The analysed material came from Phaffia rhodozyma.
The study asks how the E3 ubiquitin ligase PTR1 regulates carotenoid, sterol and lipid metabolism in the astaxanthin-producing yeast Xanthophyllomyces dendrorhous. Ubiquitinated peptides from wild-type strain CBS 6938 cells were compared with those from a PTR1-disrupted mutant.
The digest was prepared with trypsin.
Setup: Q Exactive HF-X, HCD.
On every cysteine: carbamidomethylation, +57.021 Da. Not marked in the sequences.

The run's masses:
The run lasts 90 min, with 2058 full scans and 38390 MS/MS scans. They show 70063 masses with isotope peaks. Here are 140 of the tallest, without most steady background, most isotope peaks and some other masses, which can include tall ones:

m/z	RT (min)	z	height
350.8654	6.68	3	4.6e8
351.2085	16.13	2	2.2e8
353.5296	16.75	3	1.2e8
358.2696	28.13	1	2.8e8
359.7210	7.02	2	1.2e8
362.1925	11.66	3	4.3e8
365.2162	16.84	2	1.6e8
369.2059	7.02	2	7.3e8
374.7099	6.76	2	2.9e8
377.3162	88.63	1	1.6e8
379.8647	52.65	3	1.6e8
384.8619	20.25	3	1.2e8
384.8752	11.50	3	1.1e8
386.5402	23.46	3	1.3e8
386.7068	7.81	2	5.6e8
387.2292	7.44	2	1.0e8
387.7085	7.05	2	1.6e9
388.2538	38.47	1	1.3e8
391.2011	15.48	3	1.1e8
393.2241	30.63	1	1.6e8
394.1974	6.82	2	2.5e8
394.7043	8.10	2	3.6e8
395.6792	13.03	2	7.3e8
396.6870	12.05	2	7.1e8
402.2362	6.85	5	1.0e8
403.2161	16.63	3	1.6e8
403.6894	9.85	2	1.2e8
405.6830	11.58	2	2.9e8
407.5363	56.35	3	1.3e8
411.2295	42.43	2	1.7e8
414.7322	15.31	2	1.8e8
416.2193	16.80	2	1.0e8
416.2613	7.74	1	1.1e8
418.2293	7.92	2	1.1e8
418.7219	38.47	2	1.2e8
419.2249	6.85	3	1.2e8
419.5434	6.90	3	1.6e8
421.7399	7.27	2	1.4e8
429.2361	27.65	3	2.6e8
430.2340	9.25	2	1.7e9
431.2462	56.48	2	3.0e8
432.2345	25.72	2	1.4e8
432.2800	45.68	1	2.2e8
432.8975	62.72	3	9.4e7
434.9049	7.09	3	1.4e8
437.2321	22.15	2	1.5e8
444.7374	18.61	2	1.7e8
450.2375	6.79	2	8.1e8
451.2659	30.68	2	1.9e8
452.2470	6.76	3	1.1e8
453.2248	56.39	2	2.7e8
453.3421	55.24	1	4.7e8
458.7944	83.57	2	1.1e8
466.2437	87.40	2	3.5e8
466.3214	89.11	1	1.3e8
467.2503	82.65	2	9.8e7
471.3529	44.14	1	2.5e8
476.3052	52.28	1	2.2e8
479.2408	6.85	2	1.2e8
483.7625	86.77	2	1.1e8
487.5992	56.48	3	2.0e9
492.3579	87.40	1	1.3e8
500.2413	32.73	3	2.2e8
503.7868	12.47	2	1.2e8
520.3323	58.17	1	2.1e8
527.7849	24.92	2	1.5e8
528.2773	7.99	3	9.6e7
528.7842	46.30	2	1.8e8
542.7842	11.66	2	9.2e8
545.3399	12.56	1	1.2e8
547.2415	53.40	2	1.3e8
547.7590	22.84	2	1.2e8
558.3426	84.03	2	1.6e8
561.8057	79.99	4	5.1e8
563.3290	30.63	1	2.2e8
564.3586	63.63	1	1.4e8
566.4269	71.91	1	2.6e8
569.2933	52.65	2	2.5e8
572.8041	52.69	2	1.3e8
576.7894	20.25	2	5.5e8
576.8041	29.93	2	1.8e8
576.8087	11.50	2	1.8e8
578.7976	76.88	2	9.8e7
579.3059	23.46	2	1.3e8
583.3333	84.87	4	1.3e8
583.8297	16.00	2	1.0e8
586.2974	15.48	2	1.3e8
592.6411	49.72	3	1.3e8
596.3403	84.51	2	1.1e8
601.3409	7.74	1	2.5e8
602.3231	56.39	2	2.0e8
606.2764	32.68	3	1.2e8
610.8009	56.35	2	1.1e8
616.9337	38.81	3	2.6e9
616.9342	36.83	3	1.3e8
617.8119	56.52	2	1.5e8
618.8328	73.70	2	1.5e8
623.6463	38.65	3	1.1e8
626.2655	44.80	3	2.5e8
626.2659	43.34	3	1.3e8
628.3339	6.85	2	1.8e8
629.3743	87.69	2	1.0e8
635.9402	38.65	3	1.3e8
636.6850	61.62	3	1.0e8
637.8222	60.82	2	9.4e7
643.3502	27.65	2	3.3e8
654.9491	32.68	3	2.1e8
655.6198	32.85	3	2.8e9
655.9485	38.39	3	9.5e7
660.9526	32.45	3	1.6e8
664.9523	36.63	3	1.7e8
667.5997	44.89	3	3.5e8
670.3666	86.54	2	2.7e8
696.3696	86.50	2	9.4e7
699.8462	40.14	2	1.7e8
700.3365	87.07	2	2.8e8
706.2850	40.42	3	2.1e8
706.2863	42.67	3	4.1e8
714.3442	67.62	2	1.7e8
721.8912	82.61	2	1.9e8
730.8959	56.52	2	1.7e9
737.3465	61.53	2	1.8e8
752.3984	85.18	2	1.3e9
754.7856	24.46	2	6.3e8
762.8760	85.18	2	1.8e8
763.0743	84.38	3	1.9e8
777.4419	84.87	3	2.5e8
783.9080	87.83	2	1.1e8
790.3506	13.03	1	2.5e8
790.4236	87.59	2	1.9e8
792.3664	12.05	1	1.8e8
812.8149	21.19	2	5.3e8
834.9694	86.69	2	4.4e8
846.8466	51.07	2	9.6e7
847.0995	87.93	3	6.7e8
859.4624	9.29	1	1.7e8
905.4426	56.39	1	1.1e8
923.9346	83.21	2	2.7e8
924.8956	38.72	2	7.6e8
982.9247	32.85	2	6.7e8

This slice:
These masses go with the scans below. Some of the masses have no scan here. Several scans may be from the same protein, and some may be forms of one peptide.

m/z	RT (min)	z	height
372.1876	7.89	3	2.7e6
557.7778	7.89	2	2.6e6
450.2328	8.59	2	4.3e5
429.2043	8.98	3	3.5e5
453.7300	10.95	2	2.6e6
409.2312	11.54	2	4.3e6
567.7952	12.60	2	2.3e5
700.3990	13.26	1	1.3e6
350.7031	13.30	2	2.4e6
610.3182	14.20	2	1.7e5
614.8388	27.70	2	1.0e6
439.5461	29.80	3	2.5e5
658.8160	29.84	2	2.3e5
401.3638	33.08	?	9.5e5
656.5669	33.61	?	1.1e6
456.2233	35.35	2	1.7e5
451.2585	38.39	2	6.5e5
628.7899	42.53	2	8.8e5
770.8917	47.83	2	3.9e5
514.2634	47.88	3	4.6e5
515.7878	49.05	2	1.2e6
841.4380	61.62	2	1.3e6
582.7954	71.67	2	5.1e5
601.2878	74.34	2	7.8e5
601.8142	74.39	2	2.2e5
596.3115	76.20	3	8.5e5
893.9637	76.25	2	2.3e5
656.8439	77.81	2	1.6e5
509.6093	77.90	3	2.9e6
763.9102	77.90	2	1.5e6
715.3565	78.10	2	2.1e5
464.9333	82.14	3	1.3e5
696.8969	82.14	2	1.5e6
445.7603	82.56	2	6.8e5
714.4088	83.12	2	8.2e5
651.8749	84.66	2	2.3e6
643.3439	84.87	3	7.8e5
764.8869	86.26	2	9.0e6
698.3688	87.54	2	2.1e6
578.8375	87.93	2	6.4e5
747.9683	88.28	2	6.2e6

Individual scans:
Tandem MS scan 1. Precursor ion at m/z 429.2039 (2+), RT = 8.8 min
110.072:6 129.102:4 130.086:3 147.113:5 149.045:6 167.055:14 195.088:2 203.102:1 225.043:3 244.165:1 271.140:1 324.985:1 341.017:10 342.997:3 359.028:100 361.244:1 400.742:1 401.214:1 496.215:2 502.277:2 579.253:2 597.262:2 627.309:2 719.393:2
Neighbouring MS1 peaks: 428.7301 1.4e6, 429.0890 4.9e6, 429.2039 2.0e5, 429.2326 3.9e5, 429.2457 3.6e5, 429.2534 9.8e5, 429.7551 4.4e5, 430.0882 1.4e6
Fragment ions: 401.214: y3 +PER; 627.309: y5 +PE; 203.102: a2
Match: TEPEPER (35%)
Protein: FOG: Ankyrin repeat (A0A0F7SR73, Phaffia rhodozyma), if the peptide is right
Further peaks fit a co-eluting peptide: HGSVDTLK [z=2] - 147.113: y1; 195.088: b2; 361.244: y3; 496.215: b5; 597.262: b6; 719.393: y7

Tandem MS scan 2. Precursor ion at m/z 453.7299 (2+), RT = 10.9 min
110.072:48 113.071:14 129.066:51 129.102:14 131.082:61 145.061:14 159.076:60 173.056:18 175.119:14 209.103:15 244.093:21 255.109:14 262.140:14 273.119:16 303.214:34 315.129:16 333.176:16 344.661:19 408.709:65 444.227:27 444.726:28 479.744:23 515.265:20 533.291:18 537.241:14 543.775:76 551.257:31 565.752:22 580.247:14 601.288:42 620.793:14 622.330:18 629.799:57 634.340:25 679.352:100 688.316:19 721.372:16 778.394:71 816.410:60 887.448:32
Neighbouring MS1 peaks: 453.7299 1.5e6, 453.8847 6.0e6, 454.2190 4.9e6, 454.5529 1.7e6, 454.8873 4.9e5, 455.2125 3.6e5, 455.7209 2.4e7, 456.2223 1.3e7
Fragment ions: 262.140: y2 +DK; 333.176: y3 +A; 533.291: y5 +SL; 634.340: y6 +T; 721.372: y7 +S; 778.394: y8 +G; 129.066: b2 +GA; 273.119: b4 +GS; 129.102: y1-H2O; 255.109: b4-H2O; 444.726: precursor-H2O²⁺
Match: GAGSTSLADK (99%)
Protein: Obg-like ATPase 1 (A0A0F7SGJ1, Phaffia rhodozyma)

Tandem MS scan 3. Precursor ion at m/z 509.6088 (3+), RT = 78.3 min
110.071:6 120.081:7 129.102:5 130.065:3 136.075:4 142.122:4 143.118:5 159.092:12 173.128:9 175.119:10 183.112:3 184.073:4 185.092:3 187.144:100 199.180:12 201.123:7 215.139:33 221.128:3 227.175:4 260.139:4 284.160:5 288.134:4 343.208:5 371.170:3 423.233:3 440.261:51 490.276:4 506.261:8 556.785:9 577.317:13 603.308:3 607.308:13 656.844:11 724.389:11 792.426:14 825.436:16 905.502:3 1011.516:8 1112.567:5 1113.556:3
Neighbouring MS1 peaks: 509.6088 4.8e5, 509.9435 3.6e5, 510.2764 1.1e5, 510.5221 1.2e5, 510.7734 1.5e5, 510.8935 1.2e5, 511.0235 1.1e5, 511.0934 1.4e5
Fragment ions: 175.119: y1 +R; 343.208: y3 +PA; 440.261: y4 +P; 577.317: y5 +H; 724.389: y6 +F; 825.436: y7 +T; 1011.516: y8 +W; 506.261: y8²⁺; 1112.567: y9 +T; 556.785: y9²⁺; 607.308: y10²⁺ +T; 656.844: y11²⁺ +V; 215.139: b2 +TL; 423.233: y4-NH3; 187.144: a2; 173.128: int VT-CO; 183.112: int VT-H2O; 201.123: int VT; 260.139: int TW-CO; 288.134: int TW; 110.071: immonium H; 120.081: immonium F; 159.092: immonium W
Match: TLVTTWTFHPPAR (99%)
Protein: Oligoketide cyclase/lipid transport protein (A0A0F7SNI0, Phaffia rhodozyma)

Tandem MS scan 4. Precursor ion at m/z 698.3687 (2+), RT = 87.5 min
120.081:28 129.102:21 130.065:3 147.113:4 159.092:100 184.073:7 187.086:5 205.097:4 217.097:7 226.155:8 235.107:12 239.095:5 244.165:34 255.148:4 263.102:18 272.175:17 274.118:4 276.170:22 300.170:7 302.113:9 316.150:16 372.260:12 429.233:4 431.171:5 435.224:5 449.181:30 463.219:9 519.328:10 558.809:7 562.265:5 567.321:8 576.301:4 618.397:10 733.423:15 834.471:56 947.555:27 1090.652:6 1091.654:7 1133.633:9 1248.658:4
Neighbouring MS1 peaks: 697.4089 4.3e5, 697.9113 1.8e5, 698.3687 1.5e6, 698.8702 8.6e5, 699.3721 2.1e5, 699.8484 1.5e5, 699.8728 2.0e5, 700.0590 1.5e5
Fragment ions: 147.113: y1 +K; 244.165: y2 +P; 372.260: y3 +K; 519.328: y4 +F; 618.397: y5 +V; 733.423: y6 +D; 834.471: y7 +T; 947.555: y8 +L; 1133.633: y9 +W; 567.321: y9²⁺; 1248.658: y10 +D; 263.102: b2 +FD; 449.181: b3 +W; 562.265: b4 +L; 129.102: y1-H2O; 226.155: y2-H2O; 558.809: y9-NH3²⁺; 431.171: b3-H2O; 235.107: a2; 272.175: int WL-CO; 274.118: int DW-CO; 276.170: int FK; 300.170: int WL; 302.113: int DW; 316.150: int TDV; 429.233: int LTDV; 463.219: int TDVF; 120.081: immonium F; 159.092: immonium W
Match: FDWLTDVFKPK (99%)
Protein: Obg-like ATPase 1 (A0A0F7SGJ1, Phaffia rhodozyma)

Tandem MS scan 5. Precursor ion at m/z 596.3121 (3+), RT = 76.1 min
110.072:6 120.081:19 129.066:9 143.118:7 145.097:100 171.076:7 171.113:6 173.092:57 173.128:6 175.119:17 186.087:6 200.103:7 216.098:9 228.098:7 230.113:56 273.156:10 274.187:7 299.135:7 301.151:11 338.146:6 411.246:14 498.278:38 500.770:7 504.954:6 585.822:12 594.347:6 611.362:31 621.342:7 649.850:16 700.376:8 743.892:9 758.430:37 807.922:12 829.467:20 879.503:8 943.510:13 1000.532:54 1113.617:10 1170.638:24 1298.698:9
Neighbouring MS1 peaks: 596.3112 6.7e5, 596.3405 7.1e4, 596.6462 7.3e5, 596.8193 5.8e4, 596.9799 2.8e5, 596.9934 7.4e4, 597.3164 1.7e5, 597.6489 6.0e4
Fragment ions: 175.119: y1 +R; 274.187: y2 +V; 411.246: y3 +H; 498.278: y4 +S; 611.362: y5 +L; 758.430: y6 +F; 829.467: y7 +A; 943.510: y8 +N; 1000.532: y9 +G; 500.770: y9²⁺; 1113.617: y10 +L; 1170.638: y11 +G; 585.822: y11²⁺; 621.342: y12²⁺ +A; 1298.698: y13 +G; 649.850: y13²⁺; 700.376: y14²⁺ +T; 743.892: y15²⁺ +S; 807.922: y17²⁺ +GA; 173.092: b2 +TA; 230.113: b3 +G; 301.151: b4 +A; 145.097: a2; 273.156: a4; 129.066: int AG; 143.118: int GL-CO; 171.113: int GL; 186.087: int NA; 200.103: int AGA; 216.098: int GAS; 110.072: immonium H; 120.081: immonium F
Match: TAGASTGAGLGNAFLSHVR (99%)
Protein: Obg-like ATPase 1 (A0A0F7SGJ1, Phaffia rhodozyma)

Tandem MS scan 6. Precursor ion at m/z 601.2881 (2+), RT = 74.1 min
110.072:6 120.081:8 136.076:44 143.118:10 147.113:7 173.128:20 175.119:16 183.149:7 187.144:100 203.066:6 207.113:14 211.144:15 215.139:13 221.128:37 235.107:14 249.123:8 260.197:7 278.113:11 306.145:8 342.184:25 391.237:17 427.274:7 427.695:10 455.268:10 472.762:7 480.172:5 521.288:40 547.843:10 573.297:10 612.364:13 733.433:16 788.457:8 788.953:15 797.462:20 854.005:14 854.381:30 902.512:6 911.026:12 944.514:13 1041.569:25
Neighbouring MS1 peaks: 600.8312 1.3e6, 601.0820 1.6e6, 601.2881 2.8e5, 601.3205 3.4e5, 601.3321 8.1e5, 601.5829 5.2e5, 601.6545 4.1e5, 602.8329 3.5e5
Fragment ions: 175.119: y1 +R; 854.381: y7; 427.695: y7²⁺; 235.107: b2 +SF; 207.113: a2; 120.081: immonium F
Match: SFIPFCTSSR (90%)
Protein: Oligoketide cyclase/lipid transport protein (A0A0F7SNI0, Phaffia rhodozyma)

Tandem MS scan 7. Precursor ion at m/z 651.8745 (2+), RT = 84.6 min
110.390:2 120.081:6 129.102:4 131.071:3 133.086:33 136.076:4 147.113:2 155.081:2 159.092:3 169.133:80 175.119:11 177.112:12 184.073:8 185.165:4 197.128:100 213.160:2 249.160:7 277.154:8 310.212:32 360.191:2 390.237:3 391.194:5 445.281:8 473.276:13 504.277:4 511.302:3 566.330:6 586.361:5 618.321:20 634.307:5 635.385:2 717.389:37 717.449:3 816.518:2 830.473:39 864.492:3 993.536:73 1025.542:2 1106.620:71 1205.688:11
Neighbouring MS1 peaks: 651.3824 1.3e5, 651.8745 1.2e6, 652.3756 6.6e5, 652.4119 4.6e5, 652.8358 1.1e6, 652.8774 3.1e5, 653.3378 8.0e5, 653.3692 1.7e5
Fragment ions: 175.119: y1 +R; 391.194: y3 +SE; 504.277: y4 +L; 618.321: y5 +N; 717.389: y6 +V; 830.473: y7 +L; 993.536: y8 +Y; 1106.620: y9 +I; 1205.688: y10 +V; 197.128: b2 +PV; 310.212: b3 +I; 473.276: b4 +Y; 586.361: b5 +L; 169.133: a2; 445.281: a4; 185.165: int VI-CO; 213.160: int VI; 249.160: int IY-CO; 277.154: int IY; 390.237: int IYL; 136.076: immonium Y
Match: PVIYLVNLSER (99%)
Protein: Obg-like ATPase 1 (A0A0F7SGJ1, Phaffia rhodozyma)

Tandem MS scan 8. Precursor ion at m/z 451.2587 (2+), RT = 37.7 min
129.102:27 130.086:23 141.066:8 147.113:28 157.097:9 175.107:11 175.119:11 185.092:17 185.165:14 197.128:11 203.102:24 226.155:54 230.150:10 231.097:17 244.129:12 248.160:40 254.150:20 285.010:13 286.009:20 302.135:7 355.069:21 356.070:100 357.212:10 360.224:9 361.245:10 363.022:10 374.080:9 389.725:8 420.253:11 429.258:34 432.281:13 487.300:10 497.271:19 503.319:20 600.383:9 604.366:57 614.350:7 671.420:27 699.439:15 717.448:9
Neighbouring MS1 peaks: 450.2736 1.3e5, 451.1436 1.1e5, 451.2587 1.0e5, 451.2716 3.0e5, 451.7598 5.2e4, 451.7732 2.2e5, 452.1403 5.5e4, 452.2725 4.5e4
Fragment ions: 175.119: y1 +R; 487.300: y4 +QAL; 600.383: y5 +L; 671.420: y6 +A; 231.097: b2 +TE; 302.135: b3 +A; 203.102: a2
Match: TEALQALR (90%)
Protein: Uncharacterized protein (A0A0F7ST13, Phaffia rhodozyma)

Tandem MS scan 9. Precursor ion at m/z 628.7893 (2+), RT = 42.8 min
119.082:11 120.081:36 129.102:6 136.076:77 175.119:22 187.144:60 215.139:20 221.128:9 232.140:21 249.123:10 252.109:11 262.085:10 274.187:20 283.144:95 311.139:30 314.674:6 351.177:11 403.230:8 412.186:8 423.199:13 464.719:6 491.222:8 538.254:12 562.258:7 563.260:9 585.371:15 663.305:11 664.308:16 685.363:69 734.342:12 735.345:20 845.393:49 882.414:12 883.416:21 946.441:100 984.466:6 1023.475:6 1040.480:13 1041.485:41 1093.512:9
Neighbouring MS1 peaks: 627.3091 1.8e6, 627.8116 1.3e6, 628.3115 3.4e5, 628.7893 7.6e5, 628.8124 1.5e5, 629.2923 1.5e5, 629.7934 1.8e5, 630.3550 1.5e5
Fragment ions: 175.119: y1 +R; 274.187: y2 +V; 403.230: y3 +E; 314.674: y5²⁺ +PQ; 685.363: y6 +G; 845.393: y7 +C; 423.199: y7²⁺; 946.441: y8 +T; 1093.512: y9 +F; 311.139: b2 +YF; 412.186: b3 +T; 464.719: y8-H2O²⁺; 538.254: y9-H2O²⁺; 283.144: a2; 221.128: int FT-CO; 249.123: int FT; 262.085: int TC; 120.081: immonium F; 136.076: immonium Y
Match: YFTCGPQEVR (99%)
Protein: Obg-like ATPase 1 (A0A0F7SGJ1, Phaffia rhodozyma)
Further peaks fit a co-eluting peptide: TLGTFATAGSDGR [z=2] - 215.139: b2; 232.140: y2; 491.222: y5; 562.258: y6; 663.305: y7; 734.342: y8

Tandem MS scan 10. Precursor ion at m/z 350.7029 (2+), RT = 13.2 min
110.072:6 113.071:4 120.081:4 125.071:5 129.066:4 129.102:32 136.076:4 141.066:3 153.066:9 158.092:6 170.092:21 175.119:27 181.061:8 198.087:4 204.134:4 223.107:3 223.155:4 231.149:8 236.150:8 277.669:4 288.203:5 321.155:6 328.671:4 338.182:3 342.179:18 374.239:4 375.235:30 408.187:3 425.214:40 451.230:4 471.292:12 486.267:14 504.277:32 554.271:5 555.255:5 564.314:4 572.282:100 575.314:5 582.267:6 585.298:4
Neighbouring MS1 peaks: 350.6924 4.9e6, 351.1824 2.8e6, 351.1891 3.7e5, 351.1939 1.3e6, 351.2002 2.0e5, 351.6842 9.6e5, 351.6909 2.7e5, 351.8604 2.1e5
Fragment ions: 204.134: y2 +GK; 374.239: y4 +GL; 471.292: y5 +P; 236.150: y5²⁺; 129.066: b2 +GA; 129.102: y1-H2O; 277.669: y6-H2O²⁺
Match: GATPGLGK (90%)
Protein: Obg-like ATPase 1 (A0A0F7SGJ1, Phaffia rhodozyma)

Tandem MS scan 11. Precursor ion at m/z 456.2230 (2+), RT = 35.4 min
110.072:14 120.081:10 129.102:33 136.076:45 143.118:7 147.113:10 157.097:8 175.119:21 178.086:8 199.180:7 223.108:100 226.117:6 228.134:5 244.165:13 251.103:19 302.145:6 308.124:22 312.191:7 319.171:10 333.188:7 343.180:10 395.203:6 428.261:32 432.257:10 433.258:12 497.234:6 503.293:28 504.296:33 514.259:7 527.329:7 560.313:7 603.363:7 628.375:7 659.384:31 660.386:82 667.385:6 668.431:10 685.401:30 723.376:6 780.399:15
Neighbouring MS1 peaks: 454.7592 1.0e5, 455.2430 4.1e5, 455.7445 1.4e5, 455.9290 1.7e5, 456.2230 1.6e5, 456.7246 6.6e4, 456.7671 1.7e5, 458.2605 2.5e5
Fragment ions: 175.119: y1 +R; 333.188: y3 +GT; 560.313: y5 +NI; 723.376: y6 +Y; 780.399: y7 +G; 428.261: y4-H2O; 136.076: immonium Y
Match: MGYNIGTR (99%)
Protein: Trafficking protein particle complex subunit BET3 (A0A0F7SHX3, Phaffia rhodozyma)
Further peaks fit a co-eluting peptide: SYGVAIGSR [z=2] - 251.103: b2; 308.124: b3; 319.171: y3; 432.257: y4; 503.293: y5; 659.384: y7

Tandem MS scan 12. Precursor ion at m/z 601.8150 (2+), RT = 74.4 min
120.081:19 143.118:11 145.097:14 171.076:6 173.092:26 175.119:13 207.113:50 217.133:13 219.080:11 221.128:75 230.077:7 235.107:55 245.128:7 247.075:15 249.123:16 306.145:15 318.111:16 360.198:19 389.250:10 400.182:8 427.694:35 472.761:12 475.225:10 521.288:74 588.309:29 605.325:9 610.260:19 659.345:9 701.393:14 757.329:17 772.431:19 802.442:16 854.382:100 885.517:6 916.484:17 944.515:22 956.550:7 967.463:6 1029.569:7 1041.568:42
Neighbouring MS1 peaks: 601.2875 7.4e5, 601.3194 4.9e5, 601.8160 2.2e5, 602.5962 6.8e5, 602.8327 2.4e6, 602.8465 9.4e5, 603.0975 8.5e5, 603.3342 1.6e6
Fragment ions: 175.119: y1 +R; 659.345: y5; 772.431: y6 +I; 885.517: y7 +I; 956.550: y8 +A; 247.075: b2 +DM; 318.111: b3 +A; 219.080: a2
Match: DMAIIQNELR (90%)
Protein: Obg-like ATPase 1 (A0A0F7SGJ1, Phaffia rhodozyma)
Further peaks fit a co-eluting peptide: TALNTILDGAGR [z=2] - 173.092: b2; 360.198: y4; 475.225: y5; 588.309: y6; 701.393: y7; 802.442: y8; 916.484: y9; 1029.569: y10

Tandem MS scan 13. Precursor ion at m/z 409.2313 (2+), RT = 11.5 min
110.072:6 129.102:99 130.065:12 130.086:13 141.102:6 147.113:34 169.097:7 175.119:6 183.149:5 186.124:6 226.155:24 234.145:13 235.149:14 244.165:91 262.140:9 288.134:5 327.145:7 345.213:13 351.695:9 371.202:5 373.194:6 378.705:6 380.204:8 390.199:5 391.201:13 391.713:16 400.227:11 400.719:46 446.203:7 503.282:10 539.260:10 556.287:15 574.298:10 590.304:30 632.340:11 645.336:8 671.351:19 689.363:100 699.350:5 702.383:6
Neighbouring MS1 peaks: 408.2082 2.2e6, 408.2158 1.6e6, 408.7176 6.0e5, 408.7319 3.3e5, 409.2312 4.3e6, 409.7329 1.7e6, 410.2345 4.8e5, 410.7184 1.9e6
Fragment ions: 147.113: y1 +K; 244.165: y2 +P; 345.213: y3 +T; 632.340: y5 +TW; 689.363: y6 +G; 186.124: b2 +KG; 574.298: b5 +TWT; 671.351: b6 +P; 129.102: y1-H2O; 130.086: y1-NH3; 226.155: y2-H2O; 169.097: b2-NH3; 556.287: b5-H2O; 400.227: precursor-H2O²⁺; 400.719: precursor-NH3²⁺; 288.134: int TW; 446.203: int GTWT
Match: KGTWTPK (99%)
Protein: Obg-like ATPase 1 (A0A0F7SGJ1, Phaffia rhodozyma)

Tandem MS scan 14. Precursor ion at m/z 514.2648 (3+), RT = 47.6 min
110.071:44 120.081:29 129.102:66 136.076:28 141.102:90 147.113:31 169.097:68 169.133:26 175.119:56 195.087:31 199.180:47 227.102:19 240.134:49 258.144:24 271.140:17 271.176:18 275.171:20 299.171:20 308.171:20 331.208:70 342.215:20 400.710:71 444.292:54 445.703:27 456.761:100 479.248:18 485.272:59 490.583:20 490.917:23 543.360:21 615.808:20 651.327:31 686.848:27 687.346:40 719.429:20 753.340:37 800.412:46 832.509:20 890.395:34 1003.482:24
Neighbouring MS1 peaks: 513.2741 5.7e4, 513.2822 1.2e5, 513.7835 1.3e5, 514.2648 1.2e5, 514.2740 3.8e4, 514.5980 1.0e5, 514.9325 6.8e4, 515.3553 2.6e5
Fragment ions: 147.113: y1 +K; 275.171: y2 +Q; 753.340: y6; 890.395: y7 +H; 445.703: y7²⁺; 1003.482: y8 +I; 615.808: y11²⁺ +AGV; 651.327: y12²⁺ +A; 686.848: y13²⁺ +A; 490.583: y14³⁺ +P; 169.097: b2 +AP; 240.134: b3 +A; 129.102: y1-H2O; 258.144: y2-NH3; 141.102: a2; 271.140: int AAAG; 299.171: int AAGV; 110.071: immonium H; 120.081: immonium F; 490.917: y14³⁺ isotope; 687.346: y13²⁺ isotope
Match: APAAAGVIHSDFEQK (99%)
Protein: Obg-like ATPase 1 (A0A0F7SGJ1, Phaffia rhodozyma)

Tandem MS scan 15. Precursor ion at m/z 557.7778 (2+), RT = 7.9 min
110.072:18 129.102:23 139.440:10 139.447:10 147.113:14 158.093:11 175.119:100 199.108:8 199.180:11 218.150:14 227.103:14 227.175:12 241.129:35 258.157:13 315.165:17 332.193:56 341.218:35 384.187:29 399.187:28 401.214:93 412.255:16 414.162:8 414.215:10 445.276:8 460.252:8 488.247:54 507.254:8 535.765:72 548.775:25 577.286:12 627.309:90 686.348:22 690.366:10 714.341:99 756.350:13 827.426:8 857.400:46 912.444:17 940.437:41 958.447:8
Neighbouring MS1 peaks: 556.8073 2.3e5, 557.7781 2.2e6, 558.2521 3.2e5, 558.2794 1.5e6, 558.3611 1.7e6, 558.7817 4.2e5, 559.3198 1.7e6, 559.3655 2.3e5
Fragment ions: 175.119: y1 +R; 401.214: y3 +PE; 627.309: y5 +PE; 756.350: y6 +E; 857.400: y7 +T; 507.254: y8²⁺ +R; 258.157: b2 +TR; 488.247: b4 +TE; 714.341: b6 +PE; 940.437: b8 +PE; 158.093: y1-NH3; 384.187: y3-NH3; 241.129: b2-NH3; 460.252: a4; 686.348: a6; 912.444: a8; 548.775: precursor-H2O²⁺; 199.108: int EP-CO; 227.103: int EP
Match: TRTEPEPER (99%)
Protein: FOG: Ankyrin repeat (A0A0F7SR73, Phaffia rhodozyma)

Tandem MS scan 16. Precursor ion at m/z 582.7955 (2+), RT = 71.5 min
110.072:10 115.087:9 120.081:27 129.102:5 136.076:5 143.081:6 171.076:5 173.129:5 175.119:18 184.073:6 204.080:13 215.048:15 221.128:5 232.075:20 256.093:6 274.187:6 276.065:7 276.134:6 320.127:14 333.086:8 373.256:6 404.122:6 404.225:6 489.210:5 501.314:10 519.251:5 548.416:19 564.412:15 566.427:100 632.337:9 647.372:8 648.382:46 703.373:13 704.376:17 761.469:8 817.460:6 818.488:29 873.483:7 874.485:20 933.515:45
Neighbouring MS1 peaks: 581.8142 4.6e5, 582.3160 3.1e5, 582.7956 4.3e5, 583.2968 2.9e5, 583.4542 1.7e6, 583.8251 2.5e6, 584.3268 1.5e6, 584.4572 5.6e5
Fragment ions: 175.119: y1 +R; 274.187: y2 +V; 373.256: y3 +V; 501.314: y4 +Q; 648.382: y5 +F; 761.469: y6 +I; 818.488: y7 +G; 933.515: y8 +D; 232.075: b2 +AC; 404.122: b4 +DG; 204.080: a2; 276.065: int CD; 276.134: int FQ; 333.086: int CDG; 120.081: immonium F
Match: ACDGIFQVVR (99%)
Protein: Obg-like ATPase 1 (A0A0F7SGJ1, Phaffia rhodozyma)
Further peaks fit a co-eluting peptide: AAFGLALDTQR [z=2] - 143.081: b2; 404.225: y3; 519.251: y4; 632.337: y5; 703.373: y6; 873.483: y8

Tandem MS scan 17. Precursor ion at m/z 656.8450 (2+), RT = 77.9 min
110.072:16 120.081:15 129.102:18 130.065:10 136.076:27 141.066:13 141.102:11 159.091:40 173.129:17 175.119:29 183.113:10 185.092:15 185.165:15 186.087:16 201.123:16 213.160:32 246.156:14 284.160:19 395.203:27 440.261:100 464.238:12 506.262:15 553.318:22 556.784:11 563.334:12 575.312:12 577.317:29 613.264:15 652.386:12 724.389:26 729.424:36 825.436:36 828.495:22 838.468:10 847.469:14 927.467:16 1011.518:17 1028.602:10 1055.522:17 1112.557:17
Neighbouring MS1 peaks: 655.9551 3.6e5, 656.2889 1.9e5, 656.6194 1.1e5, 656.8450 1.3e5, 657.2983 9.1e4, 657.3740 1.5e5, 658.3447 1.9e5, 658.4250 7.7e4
Compared with scan 3, the neutral mass is about 214.13 Da lighter. Recurring here: scan 3's y4, y5, y6, y7, y8, y8²⁺, y9 and y9²⁺.
Fragment ions: 175.119: y1 +R; 246.156: y2 +A; 440.261: y4 +PP; 577.317: y5 +H; 724.389: y6 +F; 825.436: y7 +T; 1011.518: y8 +W; 506.262: y8²⁺; 1112.557: y9 +T; 556.784: y9²⁺; 201.123: b2 +VT; 183.113: b2-H2O; 284.160: b3-H2O; 173.129: a2; 110.072: immonium H; 120.081: immonium F; 159.091: immonium W
Match: VTTWTFHPPAR (99%)
Protein: Oligoketide cyclase/lipid transport protein (A0A0F7SNI0, Phaffia rhodozyma)

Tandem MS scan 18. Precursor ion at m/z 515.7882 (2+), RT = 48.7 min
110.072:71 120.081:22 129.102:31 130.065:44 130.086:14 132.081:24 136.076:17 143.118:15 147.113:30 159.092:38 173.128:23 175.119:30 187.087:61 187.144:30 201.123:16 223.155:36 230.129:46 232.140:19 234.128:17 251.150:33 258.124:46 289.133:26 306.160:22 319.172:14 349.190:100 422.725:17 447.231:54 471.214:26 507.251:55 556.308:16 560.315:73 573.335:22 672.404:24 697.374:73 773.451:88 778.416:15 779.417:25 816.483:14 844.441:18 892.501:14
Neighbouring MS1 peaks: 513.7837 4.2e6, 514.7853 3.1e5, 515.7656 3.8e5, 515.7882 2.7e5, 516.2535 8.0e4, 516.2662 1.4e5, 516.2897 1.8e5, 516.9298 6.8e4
Fragment ions: 147.113: y1 +K; 573.335: y5; 672.404: y6 +V; 773.451: y7 +T; 258.124: b2 +AW; 129.102: y1-H2O; 130.086: y1-NH3; 556.308: y5-NH3; 230.129: a2; 159.092: immonium W
Match: AWTVQQGIK (99%)
Protein: Obg-like ATPase 1 (A0A0F7SGJ1, Phaffia rhodozyma)
Further peaks fit a co-eluting peptide: WFHIQGSR [z=2] - 175.119: y1; 319.172: y3; 447.231: y4; 471.214: b3; 560.315: y5; 697.374: y6; 844.441: y7

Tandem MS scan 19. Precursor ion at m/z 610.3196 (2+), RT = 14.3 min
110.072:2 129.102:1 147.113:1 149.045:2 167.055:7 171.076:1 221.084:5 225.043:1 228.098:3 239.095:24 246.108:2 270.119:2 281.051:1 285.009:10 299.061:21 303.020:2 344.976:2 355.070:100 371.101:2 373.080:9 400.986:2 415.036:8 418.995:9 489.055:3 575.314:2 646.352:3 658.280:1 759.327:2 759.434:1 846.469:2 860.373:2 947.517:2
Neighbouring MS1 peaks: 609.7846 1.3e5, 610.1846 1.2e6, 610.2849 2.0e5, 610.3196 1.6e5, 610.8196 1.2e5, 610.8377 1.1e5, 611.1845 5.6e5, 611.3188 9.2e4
Relative to scan 2, the neutral mass is about 313.18 Da heavier. Shifted by that mass: that scan's y2 to 575.314 (y4 here), y3 to 646.352 (y5 here), y5 to 846.469 (y7 here), y6 to 947.517 (y8 here).
Fragment ions: 147.113: y1 +K; 575.314: y4 +DK(gg)A; 646.352: y5 +A; 759.434: y6 +L; 846.469: y7 +S; 947.517: y8 +T; 129.102: y1-H2O
Match: GAGSTSLADK(gg)AK (90%)
Protein: Obg-like ATPase 1 (A0A0F7SGJ1, Phaffia rhodozyma)

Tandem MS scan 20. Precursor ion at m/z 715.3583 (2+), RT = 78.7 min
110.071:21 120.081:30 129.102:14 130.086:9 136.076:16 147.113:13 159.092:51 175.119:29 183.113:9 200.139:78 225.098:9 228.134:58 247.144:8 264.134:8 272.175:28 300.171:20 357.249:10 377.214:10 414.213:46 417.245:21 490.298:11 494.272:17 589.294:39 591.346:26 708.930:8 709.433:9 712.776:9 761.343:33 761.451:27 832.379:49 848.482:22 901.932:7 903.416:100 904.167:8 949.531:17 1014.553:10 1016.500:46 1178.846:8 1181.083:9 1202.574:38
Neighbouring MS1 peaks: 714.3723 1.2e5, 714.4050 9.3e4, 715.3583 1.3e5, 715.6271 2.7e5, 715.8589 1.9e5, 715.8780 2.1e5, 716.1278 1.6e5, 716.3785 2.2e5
Fragment ions: 175.119: y1 +R; 417.245: y3 +LE; 589.294: y5 +GD; 761.343: y7 +GD; 832.379: y8 +A; 903.416: y9 +A; 1016.500: y10 +I; 1202.574: y11 +W; 228.134: b2 +NI; 414.213: b3 +W; 200.139: a2; 272.175: int IW-CO; 300.171: int IW; 159.092: immonium W
Match: NIWIAAGDGDLER (99%)
Protein: FOG: Ankyrin repeat (A0A0F7SR73, Phaffia rhodozyma)

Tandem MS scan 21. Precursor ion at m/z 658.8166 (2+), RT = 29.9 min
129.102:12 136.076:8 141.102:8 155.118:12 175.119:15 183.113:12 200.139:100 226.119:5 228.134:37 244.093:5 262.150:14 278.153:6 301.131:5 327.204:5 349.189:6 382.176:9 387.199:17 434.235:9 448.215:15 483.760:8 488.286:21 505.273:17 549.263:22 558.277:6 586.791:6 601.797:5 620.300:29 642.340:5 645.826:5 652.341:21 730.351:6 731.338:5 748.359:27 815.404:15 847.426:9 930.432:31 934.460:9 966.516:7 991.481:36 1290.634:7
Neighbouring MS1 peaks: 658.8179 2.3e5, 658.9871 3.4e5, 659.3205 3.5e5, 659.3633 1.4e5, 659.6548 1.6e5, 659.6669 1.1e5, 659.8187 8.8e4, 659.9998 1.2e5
Fragment ions: 175.119: y1 +R; 434.235: y4 +STA; 505.273: y5 +A; 652.341: y6 +F; 815.404: y7 +Y; 930.432: y8 +D; 586.791: y9²⁺ +K(gg); 387.199: b3 +SGK(gg); 382.176: int YFA; 136.076: immonium Y
Match: SGK(gg)DYFASTAR (99%)
Protein: Uncharacterized protein (A0A0F7ST13, Phaffia rhodozyma)

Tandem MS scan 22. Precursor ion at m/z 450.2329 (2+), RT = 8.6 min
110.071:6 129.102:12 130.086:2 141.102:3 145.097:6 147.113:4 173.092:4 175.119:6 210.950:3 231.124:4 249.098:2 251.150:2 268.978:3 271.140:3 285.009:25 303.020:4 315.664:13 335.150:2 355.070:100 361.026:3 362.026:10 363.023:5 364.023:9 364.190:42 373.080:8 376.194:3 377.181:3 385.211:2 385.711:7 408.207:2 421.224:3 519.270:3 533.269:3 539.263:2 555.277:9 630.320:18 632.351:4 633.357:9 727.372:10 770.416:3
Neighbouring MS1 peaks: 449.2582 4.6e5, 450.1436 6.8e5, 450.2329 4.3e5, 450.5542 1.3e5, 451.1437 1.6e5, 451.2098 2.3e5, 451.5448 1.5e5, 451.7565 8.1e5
Fragment ions: 175.119: y1 +R; 533.269: y5; 630.320: y6 +P; 315.664: y6²⁺; 727.372: y7 +P; 364.190: y7²⁺; 173.092: b2 +TA; 145.097: a2
Match: TAPPAEGTR (98%)
Protein: Hypervirulence associated protein TUDOR domain-containing protein (A0A0F7SM51, Phaffia rhodozyma)

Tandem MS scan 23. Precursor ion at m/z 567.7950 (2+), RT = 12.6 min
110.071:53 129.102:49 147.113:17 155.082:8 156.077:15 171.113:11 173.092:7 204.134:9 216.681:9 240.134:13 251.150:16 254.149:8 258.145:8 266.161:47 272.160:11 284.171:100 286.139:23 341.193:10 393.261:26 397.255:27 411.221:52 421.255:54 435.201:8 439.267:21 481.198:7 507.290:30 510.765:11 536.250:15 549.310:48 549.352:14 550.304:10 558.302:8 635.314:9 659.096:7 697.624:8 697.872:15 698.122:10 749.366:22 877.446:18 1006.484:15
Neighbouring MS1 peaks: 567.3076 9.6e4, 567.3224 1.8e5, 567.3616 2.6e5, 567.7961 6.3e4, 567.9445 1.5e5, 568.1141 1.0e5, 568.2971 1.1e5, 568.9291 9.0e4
Fragment ions: 147.113: y1 +K; 435.201: y3 +CQ; 536.250: y4 +T; 635.314: y5 +V; 877.446: y7 +EL; 1006.484: y8 +E; 258.145: b2 +KE; 129.102: y1-H2O; 240.134: b2-H2O
Match: KEELVTCQK (90%)
Protein: Obg-like ATPase 1 (A0A0F7SGJ1, Phaffia rhodozyma)

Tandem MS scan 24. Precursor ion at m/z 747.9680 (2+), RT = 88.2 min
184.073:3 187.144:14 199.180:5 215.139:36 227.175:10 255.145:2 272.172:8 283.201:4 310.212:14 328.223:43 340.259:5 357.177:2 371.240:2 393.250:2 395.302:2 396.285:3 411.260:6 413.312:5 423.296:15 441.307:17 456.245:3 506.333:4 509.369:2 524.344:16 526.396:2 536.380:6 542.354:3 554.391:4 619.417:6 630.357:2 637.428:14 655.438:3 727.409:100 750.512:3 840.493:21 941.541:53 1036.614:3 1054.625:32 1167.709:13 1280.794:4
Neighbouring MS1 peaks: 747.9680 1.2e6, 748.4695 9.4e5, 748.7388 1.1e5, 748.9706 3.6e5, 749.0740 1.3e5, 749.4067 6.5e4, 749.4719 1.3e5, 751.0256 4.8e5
Fragment ions: 272.172: y2 +PR; 371.240: y3 +V; 630.357: y6 +STA; 727.409: y7 +P; 840.493: y8 +I; 941.541: y9 +T; 1054.625: y10 +L; 1167.709: y11 +L; 1280.794: y12 +L; 215.139: b2 +TL; 328.223: b3 +L; 441.307: b4 +L; 554.391: b5 +L; 655.438: b6 +T; 255.145: y2-NH3; 1036.614: y10-H2O; 310.212: b3-H2O; 423.296: b4-H2O; 536.380: b5-H2O; 637.428: b6-H2O; 750.512: b7-H2O; 187.144: a2; 413.312: a4; 526.396: a5; 199.180: int LL-CO; 227.175: int LL; 340.259: int LLL; 357.177: int PSTA; 456.245: int PSTAV
Match: TLLLLTIPSTAVPR (99%)
Protein: FOG: Ankyrin repeat (A0A0F7SR73, Phaffia rhodozyma)

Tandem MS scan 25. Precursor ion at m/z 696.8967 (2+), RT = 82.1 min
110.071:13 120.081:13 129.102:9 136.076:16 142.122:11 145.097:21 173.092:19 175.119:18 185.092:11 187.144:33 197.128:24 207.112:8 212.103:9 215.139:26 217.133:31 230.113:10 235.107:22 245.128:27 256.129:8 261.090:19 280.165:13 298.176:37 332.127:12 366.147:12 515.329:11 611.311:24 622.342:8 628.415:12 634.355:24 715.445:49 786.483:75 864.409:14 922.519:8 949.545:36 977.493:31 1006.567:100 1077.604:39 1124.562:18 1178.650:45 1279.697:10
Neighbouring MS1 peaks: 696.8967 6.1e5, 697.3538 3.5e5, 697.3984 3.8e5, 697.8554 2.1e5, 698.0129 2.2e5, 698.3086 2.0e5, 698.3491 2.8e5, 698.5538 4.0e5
Fragment ions: 175.119: y1 +R; 515.329: y4 +NLI; 628.415: y5 +L; 715.445: y6 +S; 786.483: y7 +A; 949.545: y8 +Y; 1006.567: y9 +G; 1077.604: y10 +A; 1178.650: y11 +T; 1279.697: y12 +T; 215.139: b2 +IT; 197.128: b2-H2O; 298.176: b3-H2O; 187.144: a2; 145.097: int TA-CO; 173.092: int TA; 207.112: int YA-CO; 212.103: int TAG-H2O; 230.113: int TAG; 235.107: int YA; 136.076: immonium Y
Match: ITTAGYASLNLIR (99%)
Protein: Obg-like ATPase 1 (A0A0F7SGJ1, Phaffia rhodozyma)

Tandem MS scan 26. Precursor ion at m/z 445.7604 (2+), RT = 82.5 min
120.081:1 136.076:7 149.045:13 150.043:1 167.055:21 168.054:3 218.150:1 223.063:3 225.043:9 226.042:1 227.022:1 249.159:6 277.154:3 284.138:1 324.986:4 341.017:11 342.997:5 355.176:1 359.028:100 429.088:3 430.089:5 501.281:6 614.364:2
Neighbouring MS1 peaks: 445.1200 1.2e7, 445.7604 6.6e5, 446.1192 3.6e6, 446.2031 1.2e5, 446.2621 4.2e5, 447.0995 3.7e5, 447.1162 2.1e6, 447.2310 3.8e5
Fragment ions: 218.150: y2 +AK; 501.281: y4 +PW; 614.364: y5 +I; 277.154: b2 +YL; 249.159: a2; 136.076: immonium Y
Match: YLIPWAK (90%)
Protein: Dehydrogenases with different specificities (Related to short-chain alcohol dehydrogenases) (A0A0F7SMK1, Phaffia rhodozyma)

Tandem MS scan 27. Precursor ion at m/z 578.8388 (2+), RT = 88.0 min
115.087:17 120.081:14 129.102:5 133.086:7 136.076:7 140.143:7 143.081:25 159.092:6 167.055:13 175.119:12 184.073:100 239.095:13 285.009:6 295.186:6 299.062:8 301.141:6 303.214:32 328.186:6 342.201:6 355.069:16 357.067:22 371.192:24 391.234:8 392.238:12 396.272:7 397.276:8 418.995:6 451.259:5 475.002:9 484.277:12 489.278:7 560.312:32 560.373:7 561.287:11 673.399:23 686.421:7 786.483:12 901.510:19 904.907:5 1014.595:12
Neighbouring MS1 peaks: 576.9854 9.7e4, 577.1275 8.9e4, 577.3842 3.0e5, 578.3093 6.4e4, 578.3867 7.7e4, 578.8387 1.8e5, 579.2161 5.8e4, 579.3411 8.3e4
Fragment ions: 175.119: y1 +R; 303.214: y2 +K; 489.278: y4 +AD; 560.312: y5 +A; 673.399: y6 +L; 786.483: y7 +L; 901.510: y8 +D; 451.259: y8²⁺; 1014.595: y9 +L; 143.081: b1 +(carb)-V; 371.192: b3 +LD; 484.277: b4 +L; 115.087: a1; 342.201: int LDL
Match: (carb)-VLDLLAADKR (90%)
Protein: Obg-like ATPase 1 (A0A0F7SGJ1, Phaffia rhodozyma)

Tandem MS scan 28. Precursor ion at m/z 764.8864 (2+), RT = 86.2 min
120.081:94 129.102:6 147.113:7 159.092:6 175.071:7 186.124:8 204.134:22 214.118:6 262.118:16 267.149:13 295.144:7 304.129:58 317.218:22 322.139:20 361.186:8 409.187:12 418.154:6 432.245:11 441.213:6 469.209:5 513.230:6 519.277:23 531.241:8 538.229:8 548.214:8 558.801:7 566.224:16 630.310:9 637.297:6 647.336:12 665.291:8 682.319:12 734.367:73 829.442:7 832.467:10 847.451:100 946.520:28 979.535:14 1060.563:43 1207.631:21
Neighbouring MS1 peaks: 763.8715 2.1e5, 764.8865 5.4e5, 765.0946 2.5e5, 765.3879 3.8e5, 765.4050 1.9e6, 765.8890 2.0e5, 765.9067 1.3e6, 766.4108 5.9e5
Fragment ions: 147.113: y1 +K; 204.134: y2 +G; 317.218: y3 +L; 432.245: y4 +D; 519.277: y5 +S; 647.336: y6 +Q; 734.367: y7 +S; 847.451: y8 +L; 946.520: y9 +V; 1060.563: y10 +N; 1207.631: y11 +F; 175.071: b2 +SS; 322.139: b3 +F; 469.209: b4 +F; 682.319: b6 +NV; 129.102: y1-H2O; 186.124: y2-H2O; 630.310: y6-NH3; 829.442: y8-H2O; 304.129: b3-H2O; 566.224: b5-NH3; 665.291: b6-NH3; 441.213: a4; 214.118: int NV; 262.118: int FN; 267.149: int FF-CO; 295.144: int FF; 361.186: int FNV; 409.187: int FFN; 418.154: int SQSD; 120.081: immonium F
Match: SSFFNVLSQSDLGK (99%)
Protein: Obg-like ATPase 1 (A0A0F7SGJ1, Phaffia rhodozyma)

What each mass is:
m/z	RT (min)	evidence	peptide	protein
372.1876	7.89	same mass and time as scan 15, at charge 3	TRTEPEPER	FOG: Ankyrin repeat (A0A0F7SR73)
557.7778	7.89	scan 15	TRTEPEPER	FOG: Ankyrin repeat (A0A0F7SR73)
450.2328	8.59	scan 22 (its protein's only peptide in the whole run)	TAPPAEGTR	Hypervirulence associated protein TUDOR domain-containing protein (A0A0F7SM51) (rests on one peptide)
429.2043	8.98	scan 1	TEPEPER (only a guess)	FOG: Ankyrin repeat (A0A0F7SR73), if the peptide is right
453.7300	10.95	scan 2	GAGSTSLADK	Obg-like ATPase 1 (A0A0F7SGJ1)
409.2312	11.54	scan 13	KGTWTPK	Obg-like ATPase 1 (A0A0F7SGJ1)
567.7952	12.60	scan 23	KEELVTCQK	Obg-like ATPase 1 (A0A0F7SGJ1)
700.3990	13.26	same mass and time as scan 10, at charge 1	GATPGLGK	Obg-like ATPase 1 (A0A0F7SGJ1)
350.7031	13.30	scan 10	GATPGLGK	Obg-like ATPase 1 (A0A0F7SGJ1)
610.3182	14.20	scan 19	GAGSTSLADK(gg)AK	Obg-like ATPase 1 (A0A0F7SGJ1)
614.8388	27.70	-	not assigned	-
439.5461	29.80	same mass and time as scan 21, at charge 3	SGK(gg)DYFASTAR	Uncharacterized protein (A0A0F7ST13)
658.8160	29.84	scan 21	SGK(gg)DYFASTAR	Uncharacterized protein (A0A0F7ST13)
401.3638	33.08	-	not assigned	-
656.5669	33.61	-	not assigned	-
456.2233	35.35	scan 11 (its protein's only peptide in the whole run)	MGYNIGTR	Trafficking protein particle complex subunit BET3 (A0A0F7SHX3) (rests on one peptide)
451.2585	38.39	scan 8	TEALQALR	Uncharacterized protein (A0A0F7ST13)
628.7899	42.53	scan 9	YFTCGPQEVR	Obg-like ATPase 1 (A0A0F7SGJ1)
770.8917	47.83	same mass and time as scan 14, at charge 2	APAAAGVIHSDFEQK	Obg-like ATPase 1 (A0A0F7SGJ1)
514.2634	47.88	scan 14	APAAAGVIHSDFEQK	Obg-like ATPase 1 (A0A0F7SGJ1)
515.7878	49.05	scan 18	AWTVQQGIK	Obg-like ATPase 1 (A0A0F7SGJ1)
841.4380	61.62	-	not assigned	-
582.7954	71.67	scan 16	ACDGIFQVVR	Obg-like ATPase 1 (A0A0F7SGJ1)
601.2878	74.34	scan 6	SFIPFCTSSR	Oligoketide cyclase/lipid transport protein (A0A0F7SNI0)
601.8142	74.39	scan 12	DMAIIQNELR	Obg-like ATPase 1 (A0A0F7SGJ1)
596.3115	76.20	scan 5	TAGASTGAGLGNAFLSHVR	Obg-like ATPase 1 (A0A0F7SGJ1)
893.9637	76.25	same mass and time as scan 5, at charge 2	TAGASTGAGLGNAFLSHVR	Obg-like ATPase 1 (A0A0F7SGJ1)
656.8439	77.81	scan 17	VTTWTFHPPAR	Oligoketide cyclase/lipid transport protein (A0A0F7SNI0)
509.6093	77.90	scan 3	TLVTTWTFHPPAR	Oligoketide cyclase/lipid transport protein (A0A0F7SNI0)
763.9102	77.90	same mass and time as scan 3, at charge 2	TLVTTWTFHPPAR	Oligoketide cyclase/lipid transport protein (A0A0F7SNI0)
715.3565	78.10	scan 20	NIWIAAGDGDLER	FOG: Ankyrin repeat (A0A0F7SR73)
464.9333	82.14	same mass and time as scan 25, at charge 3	ITTAGYASLNLIR	Obg-like ATPase 1 (A0A0F7SGJ1)
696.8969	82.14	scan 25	ITTAGYASLNLIR	Obg-like ATPase 1 (A0A0F7SGJ1)
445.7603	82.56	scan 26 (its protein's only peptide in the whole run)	YLIPWAK	Dehydrogenases with different specificities (Related to short-chain alcohol dehydrogenases) (A0A0F7SMK1) (rests on one peptide)
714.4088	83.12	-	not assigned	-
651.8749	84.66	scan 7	PVIYLVNLSER	Obg-like ATPase 1 (A0A0F7SGJ1)
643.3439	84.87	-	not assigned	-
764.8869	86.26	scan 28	SSFFNVLSQSDLGK	Obg-like ATPase 1 (A0A0F7SGJ1)
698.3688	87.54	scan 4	FDWLTDVFKPK	Obg-like ATPase 1 (A0A0F7SGJ1)
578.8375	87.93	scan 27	(carb)-VLDLLAADKR	Obg-like ATPase 1 (A0A0F7SGJ1)
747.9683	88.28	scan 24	TLLLLTIPSTAVPR	FOG: Ankyrin repeat (A0A0F7SR73)

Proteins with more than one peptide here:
- Scans 2, 4, 5, 7, 9, 10, 12, 13, 14, 16, 18, 19, 23, 25, 27 and 28: 16 peptides of Obg-like ATPase 1 (A0A0F7SGJ1, Phaffia rhodozyma). These scans cover residues 35-48, 71-81, 97-125, 144-153, 173-203, 207-213, 228-238 and 299-353 of its 401 residues.
- Scans 3, 6 and 17: 3 peptides of Oligoketide cyclase/lipid transport protein (A0A0F7SNI0, Phaffia rhodozyma). These scans cover residues 82-91 and 145-157 of its 221 residues.
- Scans 8 and 21: 2 peptides of Uncharacterized protein (A0A0F7ST13, Phaffia rhodozyma). These scans cover residues 71-81 and 299-306 of its 379 residues.
- Scans 15, 20 and 24: 3 peptides of FOG: Ankyrin repeat (A0A0F7SR73, Phaffia rhodozyma). These scans cover residues 10-22, 124-137 and 263-271 of its 271 residues. Scan 1 may belong here too.